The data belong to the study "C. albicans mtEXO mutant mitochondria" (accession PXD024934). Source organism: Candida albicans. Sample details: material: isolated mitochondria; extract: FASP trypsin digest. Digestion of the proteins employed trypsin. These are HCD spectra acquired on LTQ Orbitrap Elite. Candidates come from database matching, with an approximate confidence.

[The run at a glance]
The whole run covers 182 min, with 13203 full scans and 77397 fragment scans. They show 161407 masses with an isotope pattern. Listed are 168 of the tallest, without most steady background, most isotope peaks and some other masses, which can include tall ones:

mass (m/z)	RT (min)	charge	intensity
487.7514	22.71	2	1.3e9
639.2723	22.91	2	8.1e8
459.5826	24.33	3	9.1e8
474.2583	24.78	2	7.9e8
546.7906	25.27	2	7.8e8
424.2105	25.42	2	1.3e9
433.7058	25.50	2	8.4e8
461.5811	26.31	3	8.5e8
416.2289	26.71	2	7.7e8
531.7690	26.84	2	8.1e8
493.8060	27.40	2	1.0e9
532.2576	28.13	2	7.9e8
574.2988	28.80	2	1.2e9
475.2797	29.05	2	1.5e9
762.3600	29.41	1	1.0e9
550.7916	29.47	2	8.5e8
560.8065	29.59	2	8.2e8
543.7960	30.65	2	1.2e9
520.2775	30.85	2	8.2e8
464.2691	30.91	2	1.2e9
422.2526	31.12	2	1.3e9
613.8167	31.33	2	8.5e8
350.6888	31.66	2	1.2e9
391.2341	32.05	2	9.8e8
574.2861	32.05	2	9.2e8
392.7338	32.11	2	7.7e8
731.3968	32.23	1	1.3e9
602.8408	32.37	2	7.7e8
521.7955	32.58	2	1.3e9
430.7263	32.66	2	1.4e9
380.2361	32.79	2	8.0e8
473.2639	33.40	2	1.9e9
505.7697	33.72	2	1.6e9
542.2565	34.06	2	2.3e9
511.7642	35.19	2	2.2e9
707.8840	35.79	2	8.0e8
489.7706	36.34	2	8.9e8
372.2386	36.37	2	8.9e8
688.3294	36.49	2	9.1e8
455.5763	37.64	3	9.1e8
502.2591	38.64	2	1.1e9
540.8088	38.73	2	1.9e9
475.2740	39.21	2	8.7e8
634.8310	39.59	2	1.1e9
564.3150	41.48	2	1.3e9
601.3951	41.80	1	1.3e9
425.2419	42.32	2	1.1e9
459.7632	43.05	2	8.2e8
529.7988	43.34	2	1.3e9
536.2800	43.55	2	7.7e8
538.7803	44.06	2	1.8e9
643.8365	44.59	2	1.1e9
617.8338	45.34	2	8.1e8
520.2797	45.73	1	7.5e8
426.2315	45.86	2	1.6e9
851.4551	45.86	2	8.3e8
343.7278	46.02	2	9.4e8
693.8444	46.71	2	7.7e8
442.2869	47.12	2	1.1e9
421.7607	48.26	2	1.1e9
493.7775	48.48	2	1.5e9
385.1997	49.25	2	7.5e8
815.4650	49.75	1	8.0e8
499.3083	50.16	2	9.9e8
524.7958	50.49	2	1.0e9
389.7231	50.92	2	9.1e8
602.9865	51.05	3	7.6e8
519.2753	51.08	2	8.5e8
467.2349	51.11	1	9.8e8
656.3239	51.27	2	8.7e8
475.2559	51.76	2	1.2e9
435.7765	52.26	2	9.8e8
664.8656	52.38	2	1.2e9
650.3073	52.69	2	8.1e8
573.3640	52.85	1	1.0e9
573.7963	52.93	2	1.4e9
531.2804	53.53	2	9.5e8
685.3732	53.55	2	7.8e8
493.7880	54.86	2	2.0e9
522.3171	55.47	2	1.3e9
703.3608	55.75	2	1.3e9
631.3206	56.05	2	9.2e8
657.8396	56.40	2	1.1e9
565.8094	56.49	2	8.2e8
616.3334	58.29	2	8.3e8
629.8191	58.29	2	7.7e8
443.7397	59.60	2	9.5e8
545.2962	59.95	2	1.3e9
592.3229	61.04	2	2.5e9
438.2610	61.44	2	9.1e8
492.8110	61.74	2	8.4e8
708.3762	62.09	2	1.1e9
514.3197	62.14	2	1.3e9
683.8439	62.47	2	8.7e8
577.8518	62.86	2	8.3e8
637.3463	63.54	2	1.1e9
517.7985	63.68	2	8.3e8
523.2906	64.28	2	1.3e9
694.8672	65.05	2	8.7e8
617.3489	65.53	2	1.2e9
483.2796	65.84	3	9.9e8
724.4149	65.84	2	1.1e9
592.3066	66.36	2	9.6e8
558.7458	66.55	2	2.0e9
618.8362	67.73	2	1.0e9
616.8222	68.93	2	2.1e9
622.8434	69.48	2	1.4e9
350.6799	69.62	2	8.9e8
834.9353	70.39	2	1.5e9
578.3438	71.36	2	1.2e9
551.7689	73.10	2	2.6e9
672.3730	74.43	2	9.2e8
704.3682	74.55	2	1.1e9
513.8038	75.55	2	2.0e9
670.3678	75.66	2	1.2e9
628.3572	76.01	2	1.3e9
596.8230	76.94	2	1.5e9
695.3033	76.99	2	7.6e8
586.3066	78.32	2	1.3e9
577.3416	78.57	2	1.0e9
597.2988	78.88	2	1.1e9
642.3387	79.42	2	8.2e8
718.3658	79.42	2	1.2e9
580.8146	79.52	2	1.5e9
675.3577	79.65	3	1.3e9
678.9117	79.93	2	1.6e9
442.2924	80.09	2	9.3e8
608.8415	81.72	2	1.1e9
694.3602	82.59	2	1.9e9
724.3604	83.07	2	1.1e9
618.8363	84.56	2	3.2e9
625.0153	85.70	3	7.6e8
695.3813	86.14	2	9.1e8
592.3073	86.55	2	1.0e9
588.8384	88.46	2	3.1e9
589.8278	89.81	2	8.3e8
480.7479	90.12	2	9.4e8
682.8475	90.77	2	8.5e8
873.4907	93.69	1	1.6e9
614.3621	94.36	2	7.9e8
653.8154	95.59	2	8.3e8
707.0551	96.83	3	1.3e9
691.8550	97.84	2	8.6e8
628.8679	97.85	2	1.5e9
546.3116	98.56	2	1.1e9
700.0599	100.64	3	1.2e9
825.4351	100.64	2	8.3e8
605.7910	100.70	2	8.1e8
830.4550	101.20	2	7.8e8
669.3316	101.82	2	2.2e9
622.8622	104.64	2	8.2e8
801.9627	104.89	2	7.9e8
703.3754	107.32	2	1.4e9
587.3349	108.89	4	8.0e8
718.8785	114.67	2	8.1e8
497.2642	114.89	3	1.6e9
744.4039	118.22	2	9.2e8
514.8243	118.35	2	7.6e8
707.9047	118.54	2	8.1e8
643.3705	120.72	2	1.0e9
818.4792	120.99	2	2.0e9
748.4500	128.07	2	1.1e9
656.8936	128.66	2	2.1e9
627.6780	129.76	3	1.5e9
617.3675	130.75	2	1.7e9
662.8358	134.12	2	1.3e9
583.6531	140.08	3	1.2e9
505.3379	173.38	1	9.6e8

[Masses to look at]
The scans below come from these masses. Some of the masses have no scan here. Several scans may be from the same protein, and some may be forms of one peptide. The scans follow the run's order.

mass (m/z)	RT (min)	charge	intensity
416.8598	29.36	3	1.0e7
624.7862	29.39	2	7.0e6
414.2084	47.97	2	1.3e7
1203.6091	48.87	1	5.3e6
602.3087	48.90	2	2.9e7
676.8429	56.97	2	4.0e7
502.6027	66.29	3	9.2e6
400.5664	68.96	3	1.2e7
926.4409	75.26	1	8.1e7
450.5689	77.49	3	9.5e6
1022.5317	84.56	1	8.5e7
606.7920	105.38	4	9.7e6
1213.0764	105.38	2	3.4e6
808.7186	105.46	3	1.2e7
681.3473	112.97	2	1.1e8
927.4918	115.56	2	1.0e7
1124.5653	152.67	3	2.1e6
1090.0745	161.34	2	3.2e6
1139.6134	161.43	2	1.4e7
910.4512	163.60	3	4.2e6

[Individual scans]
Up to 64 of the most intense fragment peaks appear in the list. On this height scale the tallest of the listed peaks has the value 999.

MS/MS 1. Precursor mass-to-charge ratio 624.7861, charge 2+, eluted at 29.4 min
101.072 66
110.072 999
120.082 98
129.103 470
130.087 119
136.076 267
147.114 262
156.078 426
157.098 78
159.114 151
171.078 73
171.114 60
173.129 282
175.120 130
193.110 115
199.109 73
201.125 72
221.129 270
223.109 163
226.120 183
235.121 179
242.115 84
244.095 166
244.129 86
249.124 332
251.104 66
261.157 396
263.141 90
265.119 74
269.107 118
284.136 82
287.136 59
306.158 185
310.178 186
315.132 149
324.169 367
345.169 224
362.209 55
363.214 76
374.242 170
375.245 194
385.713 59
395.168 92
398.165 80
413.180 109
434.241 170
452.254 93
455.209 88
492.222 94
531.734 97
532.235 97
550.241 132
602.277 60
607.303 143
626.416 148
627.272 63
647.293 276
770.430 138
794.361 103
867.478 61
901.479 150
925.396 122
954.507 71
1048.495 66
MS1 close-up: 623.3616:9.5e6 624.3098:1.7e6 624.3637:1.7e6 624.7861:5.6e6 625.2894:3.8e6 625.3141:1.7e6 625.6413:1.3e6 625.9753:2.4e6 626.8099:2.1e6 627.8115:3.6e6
Top candidate: SVHMFPHEGAH (confidence 99%)
From: Serine hydrolase (CAALFM_C307700WA, Q5ADX4)
Peak annotations: {"imm(H)": 110.072, "y1": 156.078, "b3": 324.169, "y6": 647.293, "b3-H2O": 306.158, "a2": 159.114, "y5": 550.241, "y8": 925.396, "y4": 413.180, "y7": 794.361, "imm(F)": 120.082, "y9++ isotope": 532.235, "y9++": 531.734, "internal-PHEGA": 492.222, "y4-H2O": 395.168, "b4": 455.209, "y3": 284.136, "b5": 602.277}

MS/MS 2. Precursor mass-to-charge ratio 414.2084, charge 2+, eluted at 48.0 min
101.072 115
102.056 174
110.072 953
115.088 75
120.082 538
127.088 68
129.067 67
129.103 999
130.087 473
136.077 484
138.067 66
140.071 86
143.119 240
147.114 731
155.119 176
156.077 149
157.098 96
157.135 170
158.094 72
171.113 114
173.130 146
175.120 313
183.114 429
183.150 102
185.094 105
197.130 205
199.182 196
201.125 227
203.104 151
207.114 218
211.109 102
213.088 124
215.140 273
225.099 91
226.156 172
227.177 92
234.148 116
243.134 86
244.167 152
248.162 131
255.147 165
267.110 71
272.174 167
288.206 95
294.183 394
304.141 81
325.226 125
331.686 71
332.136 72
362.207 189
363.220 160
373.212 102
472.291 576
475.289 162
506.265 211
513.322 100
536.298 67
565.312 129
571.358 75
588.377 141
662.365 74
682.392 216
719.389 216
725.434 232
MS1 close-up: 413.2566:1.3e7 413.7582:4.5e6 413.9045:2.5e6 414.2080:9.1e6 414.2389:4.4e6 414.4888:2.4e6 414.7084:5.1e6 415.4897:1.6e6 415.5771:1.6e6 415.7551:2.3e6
Top candidate: PSHPDFK (confidence 90%)
From: Serine hydrolase (CAALFM_C307700WA, Q5ADX4)
Peak annotations: {"y1-H2O": 129.103, "imm(H)": 110.072, "y1": 147.114, "imm(F)": 120.082, "y1-NH3": 130.087, "y2": 294.183, "y4": 506.265, "b2": 185.094, "a2": 157.098, "b3-H2O": 304.141}

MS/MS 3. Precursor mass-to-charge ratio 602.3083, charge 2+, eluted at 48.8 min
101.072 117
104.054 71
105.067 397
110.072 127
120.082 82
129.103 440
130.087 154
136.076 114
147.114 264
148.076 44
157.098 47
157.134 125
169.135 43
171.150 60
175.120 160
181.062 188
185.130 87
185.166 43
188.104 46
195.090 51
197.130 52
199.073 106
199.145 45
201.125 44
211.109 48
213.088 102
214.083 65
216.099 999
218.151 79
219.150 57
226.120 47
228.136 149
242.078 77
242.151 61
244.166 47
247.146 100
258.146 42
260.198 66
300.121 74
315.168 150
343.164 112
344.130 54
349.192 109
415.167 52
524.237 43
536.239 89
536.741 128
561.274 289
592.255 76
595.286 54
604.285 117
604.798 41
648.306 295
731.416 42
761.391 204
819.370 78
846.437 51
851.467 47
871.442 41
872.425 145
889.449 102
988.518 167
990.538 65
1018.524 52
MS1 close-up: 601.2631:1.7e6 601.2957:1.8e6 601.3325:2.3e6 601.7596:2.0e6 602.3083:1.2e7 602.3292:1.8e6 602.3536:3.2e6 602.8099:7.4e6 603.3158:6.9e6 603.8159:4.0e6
Top candidate: SQVQISPDMAK (confidence 99%)
From: Serine hydrolase (CAALFM_C307700WA, Q5ADX4)
Peak annotations: {"b2": 216.099, "y1-H2O": 129.103, "y6": 648.306, "y5": 561.274, "y1": 147.114, "y7": 761.391, "y9": 988.518, "y1-NH3": 130.087, "b3": 315.168, "internal-QV": 228.136, "y8-NH3": 872.425, "imm(Q)": 101.072, "y3": 349.192, "b2-NH3": 199.073, "internal-PD": 213.088, "y8": 889.449, "y2": 218.151, "internal-SPD": 300.121, "imm(M)": 104.054, "internal-QI": 242.151, "internal-PDM": 344.130, "internal-PDMA": 415.167, "a2": 188.104, "y2-NH3": 201.125, "y8-H2O": 871.442}

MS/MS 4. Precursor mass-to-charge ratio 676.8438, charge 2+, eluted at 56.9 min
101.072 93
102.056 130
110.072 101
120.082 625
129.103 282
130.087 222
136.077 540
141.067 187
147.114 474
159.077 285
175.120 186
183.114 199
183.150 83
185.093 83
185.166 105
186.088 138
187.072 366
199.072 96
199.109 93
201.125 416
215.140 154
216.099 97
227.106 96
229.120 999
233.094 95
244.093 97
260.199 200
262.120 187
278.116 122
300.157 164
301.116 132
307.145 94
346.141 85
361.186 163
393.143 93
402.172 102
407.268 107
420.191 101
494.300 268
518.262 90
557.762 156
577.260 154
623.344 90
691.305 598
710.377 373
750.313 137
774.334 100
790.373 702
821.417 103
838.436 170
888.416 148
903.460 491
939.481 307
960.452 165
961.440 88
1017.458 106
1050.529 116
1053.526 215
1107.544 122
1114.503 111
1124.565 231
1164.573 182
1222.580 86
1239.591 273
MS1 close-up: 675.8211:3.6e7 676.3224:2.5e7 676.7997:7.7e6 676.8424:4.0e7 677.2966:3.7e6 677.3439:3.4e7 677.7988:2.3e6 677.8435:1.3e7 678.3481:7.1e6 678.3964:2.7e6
Top candidate: IDANTQSESFIK (confidence 99%)
From: Cam1-1p (CAM1-1, A0A1D8PNN8)
Peak annotations: {"b2": 229.120, "imm(F)": 120.082, "y1": 147.114, "a2": 201.125, "y6": 710.377, "internal-DA": 187.072, "y8": 939.481, "internal-DA-CO": 159.077, "y1-H2O": 129.103, "y11": 1239.591, "y4": 494.300, "y10": 1124.565, "y1-NH3": 130.087, "y9": 1053.526, "y2": 260.199, "y7": 838.436, "b3": 300.157, "internal-AN": 186.088, "internal-DAN": 301.116, "imm(E)": 102.056, "y10-NH3": 1107.544, "y3": 407.268, "internal-NT": 216.099, "imm(Q)": 101.072, "y9-H2O++": 518.262, "y5": 623.344}

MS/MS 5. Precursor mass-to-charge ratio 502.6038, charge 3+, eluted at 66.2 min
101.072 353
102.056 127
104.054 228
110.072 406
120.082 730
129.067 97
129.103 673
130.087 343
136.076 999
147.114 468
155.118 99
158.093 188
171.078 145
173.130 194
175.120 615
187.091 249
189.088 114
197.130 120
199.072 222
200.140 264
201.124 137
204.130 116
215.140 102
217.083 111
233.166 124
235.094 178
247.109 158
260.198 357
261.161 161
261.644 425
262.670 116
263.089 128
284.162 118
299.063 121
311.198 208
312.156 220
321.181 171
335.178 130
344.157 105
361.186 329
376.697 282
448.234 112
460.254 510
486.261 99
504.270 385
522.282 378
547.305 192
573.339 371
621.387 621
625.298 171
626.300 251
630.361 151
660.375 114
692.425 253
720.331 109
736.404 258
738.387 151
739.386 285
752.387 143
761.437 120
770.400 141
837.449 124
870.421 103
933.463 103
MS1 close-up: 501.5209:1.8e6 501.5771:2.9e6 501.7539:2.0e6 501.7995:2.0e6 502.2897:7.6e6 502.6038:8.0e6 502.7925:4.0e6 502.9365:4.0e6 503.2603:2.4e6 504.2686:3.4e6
Top candidate: RLHDFTYLVGER (confidence 99%)
From: Cam1-1p (CAM1-1, A0A1D8PNN8)
Peak annotations: {"imm(Y)": 136.076, "imm(F)": 120.082, "y1": 175.120, "y4": 460.254, "b4++": 261.644, "imm(H)": 110.072, "b4-H2O": 504.270, "b4": 522.282, "y5": 573.339, "y3": 361.186, "b6-H2O++": 376.697, "y6": 736.404, "y1-NH3": 158.093, "b6-H2O": 752.387, "b6": 770.400, "b5++": 335.178, "imm(E)": 102.056, "y7": 837.449, "b3++": 204.130, "y3-NH3": 344.157, "b7": 933.463}

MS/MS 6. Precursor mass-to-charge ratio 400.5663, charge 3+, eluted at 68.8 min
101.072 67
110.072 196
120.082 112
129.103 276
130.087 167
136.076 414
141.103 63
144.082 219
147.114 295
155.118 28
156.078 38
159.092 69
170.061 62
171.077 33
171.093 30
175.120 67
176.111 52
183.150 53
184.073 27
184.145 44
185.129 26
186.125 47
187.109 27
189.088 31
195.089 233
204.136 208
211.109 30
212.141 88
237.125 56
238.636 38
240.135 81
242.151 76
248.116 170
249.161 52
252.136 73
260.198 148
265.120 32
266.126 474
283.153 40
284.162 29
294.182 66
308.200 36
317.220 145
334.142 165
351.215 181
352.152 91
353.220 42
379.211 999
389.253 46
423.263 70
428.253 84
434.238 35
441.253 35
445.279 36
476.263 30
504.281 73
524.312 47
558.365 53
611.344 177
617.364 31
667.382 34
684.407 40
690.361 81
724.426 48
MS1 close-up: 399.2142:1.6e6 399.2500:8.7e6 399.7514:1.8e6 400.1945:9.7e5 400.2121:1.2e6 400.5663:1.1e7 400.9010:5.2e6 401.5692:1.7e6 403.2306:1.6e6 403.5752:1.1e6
Top candidate: HGAIPLSTYLK (confidence 99%)
From: Large ribosomal subunit protein eL21 (RPL21A, A0A1D8PGY0)
Peak annotations: {"b4": 379.211, "b3": 266.126, "imm(Y)": 136.076, "y1": 147.114, "y1-H2O": 129.103, "b2": 195.089, "imm(H)": 110.072, "a4": 351.215, "y5": 611.344, "b3-H2O": 248.116, "y1-NH3": 130.087, "internal-STY-H2O": 334.142, "y2": 260.198, "internal-STY": 352.152, "internal-GAI": 242.151, "y3": 423.263, "internal-TY-CO": 237.125, "y6": 724.426, "y4": 524.312, "b5++": 238.636, "internal-ST-H2O": 171.077, "internal-TY": 265.120, "internal-ST": 189.088, "b5": 476.263, "internal-AI": 185.129}

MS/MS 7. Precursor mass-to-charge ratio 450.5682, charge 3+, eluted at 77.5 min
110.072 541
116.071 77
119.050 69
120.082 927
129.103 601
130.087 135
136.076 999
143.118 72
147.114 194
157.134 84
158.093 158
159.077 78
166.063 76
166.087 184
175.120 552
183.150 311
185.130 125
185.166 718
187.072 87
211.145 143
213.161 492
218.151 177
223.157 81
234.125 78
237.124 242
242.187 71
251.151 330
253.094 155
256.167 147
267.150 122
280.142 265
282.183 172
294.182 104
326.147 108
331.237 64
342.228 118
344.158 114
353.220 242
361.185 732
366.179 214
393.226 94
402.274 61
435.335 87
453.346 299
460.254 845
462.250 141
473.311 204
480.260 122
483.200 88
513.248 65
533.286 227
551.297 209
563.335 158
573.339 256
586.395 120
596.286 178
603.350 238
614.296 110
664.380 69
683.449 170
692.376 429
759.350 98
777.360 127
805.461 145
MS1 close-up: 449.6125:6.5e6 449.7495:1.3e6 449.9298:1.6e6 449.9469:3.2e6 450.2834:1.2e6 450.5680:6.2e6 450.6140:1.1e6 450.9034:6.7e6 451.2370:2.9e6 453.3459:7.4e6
Relative to scan 5, this peptide measures about 156.11 Da lighter. Recurring here: scan 5's y1, y3, y4 and y5. Shifted by that mass: scan 5's b4 to 366.179 (b3 here), b6 to 614.296 (b5 here), b7 to 777.360 (b6 here).
Top candidate: LHDFTYLVGER (confidence 99%)
From: Cam1-1p (CAM1-1, A0A1D8PNN8)
Peak annotations: {"imm(Y)": 136.076, "imm(F)": 120.082, "y4": 460.254, "y3": 361.185, "internal-LV-CO": 185.166, "y1": 175.120, "imm(H)": 110.072, "internal-LV": 213.161, "b2": 251.151, "y5": 573.339, "b3": 366.179, "b5-H2O": 596.286, "y1-NH3": 158.093, "internal-HD": 253.094, "b6": 777.360, "y3-NH3": 344.158, "b5": 614.296, "b6-H2O": 759.350, "internal-GE": 187.072, "a2": 223.157, "internal-GE-CO": 159.077, "b4": 513.248}

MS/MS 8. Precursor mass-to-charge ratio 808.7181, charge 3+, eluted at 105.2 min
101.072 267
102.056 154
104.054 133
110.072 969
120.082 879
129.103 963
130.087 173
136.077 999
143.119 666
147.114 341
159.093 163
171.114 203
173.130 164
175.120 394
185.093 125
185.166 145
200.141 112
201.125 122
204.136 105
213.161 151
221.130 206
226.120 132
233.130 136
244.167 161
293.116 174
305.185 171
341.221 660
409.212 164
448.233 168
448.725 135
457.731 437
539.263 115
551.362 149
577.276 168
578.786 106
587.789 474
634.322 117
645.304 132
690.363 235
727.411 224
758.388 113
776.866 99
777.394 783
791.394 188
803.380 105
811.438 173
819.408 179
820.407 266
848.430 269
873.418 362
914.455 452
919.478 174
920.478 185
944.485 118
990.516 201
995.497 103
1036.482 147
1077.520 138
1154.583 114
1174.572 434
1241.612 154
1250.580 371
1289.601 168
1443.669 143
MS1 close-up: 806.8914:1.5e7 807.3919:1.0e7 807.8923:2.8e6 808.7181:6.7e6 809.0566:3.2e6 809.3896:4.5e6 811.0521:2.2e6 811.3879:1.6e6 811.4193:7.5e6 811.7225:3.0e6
Top candidate: KLDC[Carbamidomethyl]QLDYVDPYHSIESWR (confidence 99%)
From: Serine hydrolase (CAALFM_C307700WA, Q5ADX4)
Peak annotations: {"imm(Y)": 136.077, "imm(H)": 110.072, "y6": 777.394, "y9++": 587.789, "y7": 914.455, "y7++": 457.731, "y9": 1174.572, "y1": 175.120, "b10": 1250.580, "b7": 873.418, "imm(Q)": 101.072, "y5": 690.363, "y3": 448.233, "y4": 577.276, "y10": 1289.601, "internal-SI-CO": 173.130, "imm(W)": 159.093, "imm(E)": 102.056, "b8": 1036.482, "y8": 1077.520, "y7-H2O++": 448.725, "b5": 645.304, "internal-SI": 201.125, "y8++": 539.263, "b6": 758.388, "y9-H2O++": 578.786}

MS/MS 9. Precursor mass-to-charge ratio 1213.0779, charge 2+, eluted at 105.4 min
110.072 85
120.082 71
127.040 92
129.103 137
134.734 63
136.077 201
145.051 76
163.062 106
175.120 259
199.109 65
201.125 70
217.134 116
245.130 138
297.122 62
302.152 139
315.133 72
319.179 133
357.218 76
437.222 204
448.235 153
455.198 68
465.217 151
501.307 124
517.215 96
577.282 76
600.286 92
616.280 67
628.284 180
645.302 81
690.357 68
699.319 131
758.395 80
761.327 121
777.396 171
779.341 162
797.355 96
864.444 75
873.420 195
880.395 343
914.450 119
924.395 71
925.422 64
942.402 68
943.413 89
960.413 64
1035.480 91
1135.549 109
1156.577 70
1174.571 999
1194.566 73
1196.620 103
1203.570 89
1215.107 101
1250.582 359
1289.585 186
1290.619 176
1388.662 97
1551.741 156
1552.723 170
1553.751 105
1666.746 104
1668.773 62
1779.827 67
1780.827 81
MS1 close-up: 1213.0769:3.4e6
Top candidate: KLDC[Carbamidomethyl]QLDYVDPYHSIESWR as its M+1 isotope (confidence 99%)
From: Serine hydrolase (CAALFM_C307700WA, Q5ADX4)
Peak annotations: {"y9": 1174.571, "b10": 1250.582, "y1": 175.120, "imm(Y)": 136.077, "b7": 873.420, "y10": 1289.585, "b5-NH3": 628.284, "y6": 777.396, "y12": 1551.741, "y3": 448.235, "y7": 914.450, "b9": 1135.549, "y13": 1666.746, "y11": 1388.662, "prec-H2O++": 1203.570, "imm(H)": 110.072, "b5": 645.302, "y14 isotope": 1780.827, "b6": 758.395, "b3": 357.218, "y4": 577.282, "y9-H2O": 1156.577, "internal-SI": 201.125, "y5": 690.357, "y14": 1779.827}

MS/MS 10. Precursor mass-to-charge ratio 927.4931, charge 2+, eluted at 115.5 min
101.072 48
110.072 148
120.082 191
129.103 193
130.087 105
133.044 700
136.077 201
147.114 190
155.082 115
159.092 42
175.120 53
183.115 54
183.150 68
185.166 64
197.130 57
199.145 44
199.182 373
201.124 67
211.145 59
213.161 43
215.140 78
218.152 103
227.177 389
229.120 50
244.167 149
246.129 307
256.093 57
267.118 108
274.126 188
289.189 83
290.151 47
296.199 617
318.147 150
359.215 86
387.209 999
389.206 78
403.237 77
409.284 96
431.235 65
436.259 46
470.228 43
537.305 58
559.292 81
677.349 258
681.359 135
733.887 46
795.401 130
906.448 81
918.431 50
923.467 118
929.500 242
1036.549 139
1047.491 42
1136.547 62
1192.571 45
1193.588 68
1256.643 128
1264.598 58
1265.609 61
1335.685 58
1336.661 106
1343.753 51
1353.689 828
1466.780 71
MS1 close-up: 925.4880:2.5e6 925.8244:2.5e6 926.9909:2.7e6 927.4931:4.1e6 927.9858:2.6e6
Top candidate: ILC[Carbamidomethyl]LPGYLQNGSTFAAK as its M+1 isotope (confidence 99%)
From: Serine hydrolase (CAALFM_C307700WA, Q5ADX4)
Peak annotations: {"b3": 387.209, "y13": 1353.689, "imm(C(cam))": 133.044, "b2": 227.177, "a2": 199.182, "internal-LC[Carbamidomethyl]-CO": 246.129, "y13++": 677.349, "imm(Y)": 136.077, "y1-H2O": 129.103, "imm(F)": 120.082, "y1": 147.114, "internal-LC[Carbamidomethyl]": 274.126, "internal-PGY": 318.147, "y10": 1036.549, "y7": 681.359, "y8": 795.401, "y12": 1256.643, "y9": 923.467, "internal-PG": 155.082, "y13-NH3": 1336.661, "y1-NH3": 130.087, "y2": 218.152, "a3": 359.215, "y3": 289.189, "internal-PGYLQ": 559.292, "y14": 1466.780, "internal-LP-CO": 183.150, "y2-NH3": 201.124, "internal-LPGY": 431.235, "internal-LP": 211.145, "y13-H2O": 1335.685, "y5": 537.305, "imm(Q)": 101.072, "internal-FAA": 290.151, "y14++": 733.887, "y4": 436.259}

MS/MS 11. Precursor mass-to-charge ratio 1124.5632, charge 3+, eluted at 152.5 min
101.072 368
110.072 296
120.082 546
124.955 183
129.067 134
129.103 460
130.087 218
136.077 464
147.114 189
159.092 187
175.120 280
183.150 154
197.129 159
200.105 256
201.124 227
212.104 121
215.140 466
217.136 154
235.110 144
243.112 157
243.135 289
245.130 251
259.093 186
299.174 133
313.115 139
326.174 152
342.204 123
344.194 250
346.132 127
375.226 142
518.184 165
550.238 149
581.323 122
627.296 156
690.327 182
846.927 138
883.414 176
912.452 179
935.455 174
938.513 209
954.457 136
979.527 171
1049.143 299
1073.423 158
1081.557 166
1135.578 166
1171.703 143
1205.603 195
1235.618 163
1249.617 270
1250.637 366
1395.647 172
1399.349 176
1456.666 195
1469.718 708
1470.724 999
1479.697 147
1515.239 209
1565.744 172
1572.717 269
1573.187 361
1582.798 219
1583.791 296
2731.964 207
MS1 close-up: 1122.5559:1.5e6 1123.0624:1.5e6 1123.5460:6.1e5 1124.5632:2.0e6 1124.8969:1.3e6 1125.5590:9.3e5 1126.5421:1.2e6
Top candidate: unknown

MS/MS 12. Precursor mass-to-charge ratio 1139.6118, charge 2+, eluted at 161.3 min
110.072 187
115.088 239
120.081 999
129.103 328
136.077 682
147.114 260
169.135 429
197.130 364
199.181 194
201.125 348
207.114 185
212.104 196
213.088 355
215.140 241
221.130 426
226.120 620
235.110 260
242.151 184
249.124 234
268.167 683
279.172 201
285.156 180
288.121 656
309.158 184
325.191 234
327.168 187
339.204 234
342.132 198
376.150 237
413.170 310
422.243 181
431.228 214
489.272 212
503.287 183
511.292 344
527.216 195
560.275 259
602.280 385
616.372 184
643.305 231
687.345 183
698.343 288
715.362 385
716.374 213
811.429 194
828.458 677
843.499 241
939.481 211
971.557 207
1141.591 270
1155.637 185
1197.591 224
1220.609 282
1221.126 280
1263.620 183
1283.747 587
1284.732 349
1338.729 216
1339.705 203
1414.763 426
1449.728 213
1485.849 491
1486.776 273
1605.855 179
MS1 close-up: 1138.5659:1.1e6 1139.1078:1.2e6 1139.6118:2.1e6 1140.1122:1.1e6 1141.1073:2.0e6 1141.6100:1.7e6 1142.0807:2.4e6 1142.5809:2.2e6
Top candidate: IISTEGNIPQTLAPVAYETFI as its M+1 isotope (confidence 70%); or another sequence or form (confidence 30%)
From: Large ribosomal subunit protein eL21 (RPL21A, A0A1D8PGY0), if the peptide is right
Peak annotations: {"imm(F)": 120.081, "internal-APV": 268.167, "imm(Y)": 136.077, "b8": 828.458, "internal-TEG": 288.121, "b7": 715.362, "internal-PQTLA": 511.292, "b7-NH3": 698.343, "internal-PVAYE": 560.275, "internal-IPQ": 339.204, "b13": 1338.729, "internal-PVAY": 431.228, "y8": 939.481, "y2": 279.172, "a2": 199.181, "b8-NH3": 811.429, "internal-PQT": 327.168, "internal-PQT-H2O": 309.158, "internal-GNI": 285.156, "b16": 1605.855}

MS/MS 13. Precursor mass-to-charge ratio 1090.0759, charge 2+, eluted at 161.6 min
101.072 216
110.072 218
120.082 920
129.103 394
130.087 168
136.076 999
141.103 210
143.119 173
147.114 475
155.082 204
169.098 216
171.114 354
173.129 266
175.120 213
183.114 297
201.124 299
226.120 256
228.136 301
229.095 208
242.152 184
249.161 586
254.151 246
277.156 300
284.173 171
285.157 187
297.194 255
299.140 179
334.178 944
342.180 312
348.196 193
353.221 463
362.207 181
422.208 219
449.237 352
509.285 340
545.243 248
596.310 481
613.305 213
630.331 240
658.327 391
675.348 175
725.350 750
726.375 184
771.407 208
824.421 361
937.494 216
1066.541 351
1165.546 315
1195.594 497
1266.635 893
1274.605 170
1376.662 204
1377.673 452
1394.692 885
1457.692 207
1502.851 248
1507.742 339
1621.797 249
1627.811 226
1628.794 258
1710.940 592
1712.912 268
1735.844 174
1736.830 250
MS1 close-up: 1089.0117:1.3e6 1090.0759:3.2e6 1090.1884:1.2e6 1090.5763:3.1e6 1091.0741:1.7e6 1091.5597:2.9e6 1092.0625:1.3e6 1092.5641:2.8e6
Top candidate: APGVNLGLDESVNYLVDYIK (confidence 90%)
From: Serine hydrolase (CAALFM_C307700WA, Q5ADX4)
Peak annotations: {"imm(Y)": 136.076, "b13": 1266.635, "y1": 147.114, "y1-H2O": 129.103, "b3": 226.120, "y14": 1627.811, "b5-NH3": 422.208, "b2": 169.098, "a2": 141.103, "y12": 1457.692, "y1-NH3": 130.087}

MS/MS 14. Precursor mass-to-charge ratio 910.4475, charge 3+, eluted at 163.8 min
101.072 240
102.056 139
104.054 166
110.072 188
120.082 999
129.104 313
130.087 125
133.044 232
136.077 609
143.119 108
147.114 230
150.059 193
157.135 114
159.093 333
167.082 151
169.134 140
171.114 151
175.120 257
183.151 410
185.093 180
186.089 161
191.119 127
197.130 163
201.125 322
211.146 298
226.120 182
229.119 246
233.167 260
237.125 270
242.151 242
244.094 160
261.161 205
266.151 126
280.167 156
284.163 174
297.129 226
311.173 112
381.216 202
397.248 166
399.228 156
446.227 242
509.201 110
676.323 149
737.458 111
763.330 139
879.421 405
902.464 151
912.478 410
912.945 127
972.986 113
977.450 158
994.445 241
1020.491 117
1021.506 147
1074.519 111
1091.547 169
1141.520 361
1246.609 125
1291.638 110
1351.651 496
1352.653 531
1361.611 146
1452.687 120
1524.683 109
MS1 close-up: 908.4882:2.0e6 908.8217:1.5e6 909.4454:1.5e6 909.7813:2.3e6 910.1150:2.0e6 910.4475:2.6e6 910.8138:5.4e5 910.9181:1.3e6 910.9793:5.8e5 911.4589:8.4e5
Top candidate: no peptide assigned

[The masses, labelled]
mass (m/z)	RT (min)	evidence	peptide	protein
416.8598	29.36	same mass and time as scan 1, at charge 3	SVHMFPHEGAH	Serine hydrolase (Q5ADX4)
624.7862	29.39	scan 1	SVHMFPHEGAH	Serine hydrolase (Q5ADX4)
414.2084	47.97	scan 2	PSHPDFK	Serine hydrolase (Q5ADX4)
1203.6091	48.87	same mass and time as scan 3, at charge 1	SQVQISPDMAK	Serine hydrolase (Q5ADX4)
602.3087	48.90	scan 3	SQVQISPDMAK	Serine hydrolase (Q5ADX4)
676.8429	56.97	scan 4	IDANTQSESFIK	CAM1-1
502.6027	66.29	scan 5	RLHDFTYLVGER	CAM1-1
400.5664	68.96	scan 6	HGAIPLSTYLK	RPL21A
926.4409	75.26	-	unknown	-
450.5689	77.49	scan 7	LHDFTYLVGER	CAM1-1
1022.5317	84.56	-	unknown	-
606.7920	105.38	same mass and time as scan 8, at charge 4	KLDC[Carbamidomethyl]QLDYVDPYHSIESWR	Serine hydrolase (Q5ADX4)
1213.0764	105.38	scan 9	KLDC[Carbamidomethyl]QLDYVDPYHSIESWR as its M+1 isotope	Serine hydrolase (Q5ADX4)
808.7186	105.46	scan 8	KLDC[Carbamidomethyl]QLDYVDPYHSIESWR	Serine hydrolase (Q5ADX4)
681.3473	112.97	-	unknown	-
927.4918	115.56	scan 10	ILC[Carbamidomethyl]LPGYLQNGSTFAAK as its M+1 isotope	Serine hydrolase (Q5ADX4)
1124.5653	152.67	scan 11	unknown	-
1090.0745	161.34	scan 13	APGVNLGLDESVNYLVDYIK	Serine hydrolase (Q5ADX4)
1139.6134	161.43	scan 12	IISTEGNIPQTLAPVAYETFI as its M+1 isotope (uncertain)	RPL21A, if the peptide is right
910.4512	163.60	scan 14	unknown	-

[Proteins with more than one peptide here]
- Scans 1, 2, 3, 8, 9, 10 and 13: 6 peptides of Serine hydrolase (CAALFM_C307700WA, Q5ADX4). These scans cover residues 5-21, 32-50, 84-103, 133-139, 176-186 and 223-233 of its 259 residues.
- Scans 4, 5 and 7: 3 peptides of Cam1-1p (CAM1-1, A0A1D8PNN8). These scans cover residues 31-42 and 140-151 of its 418 residues.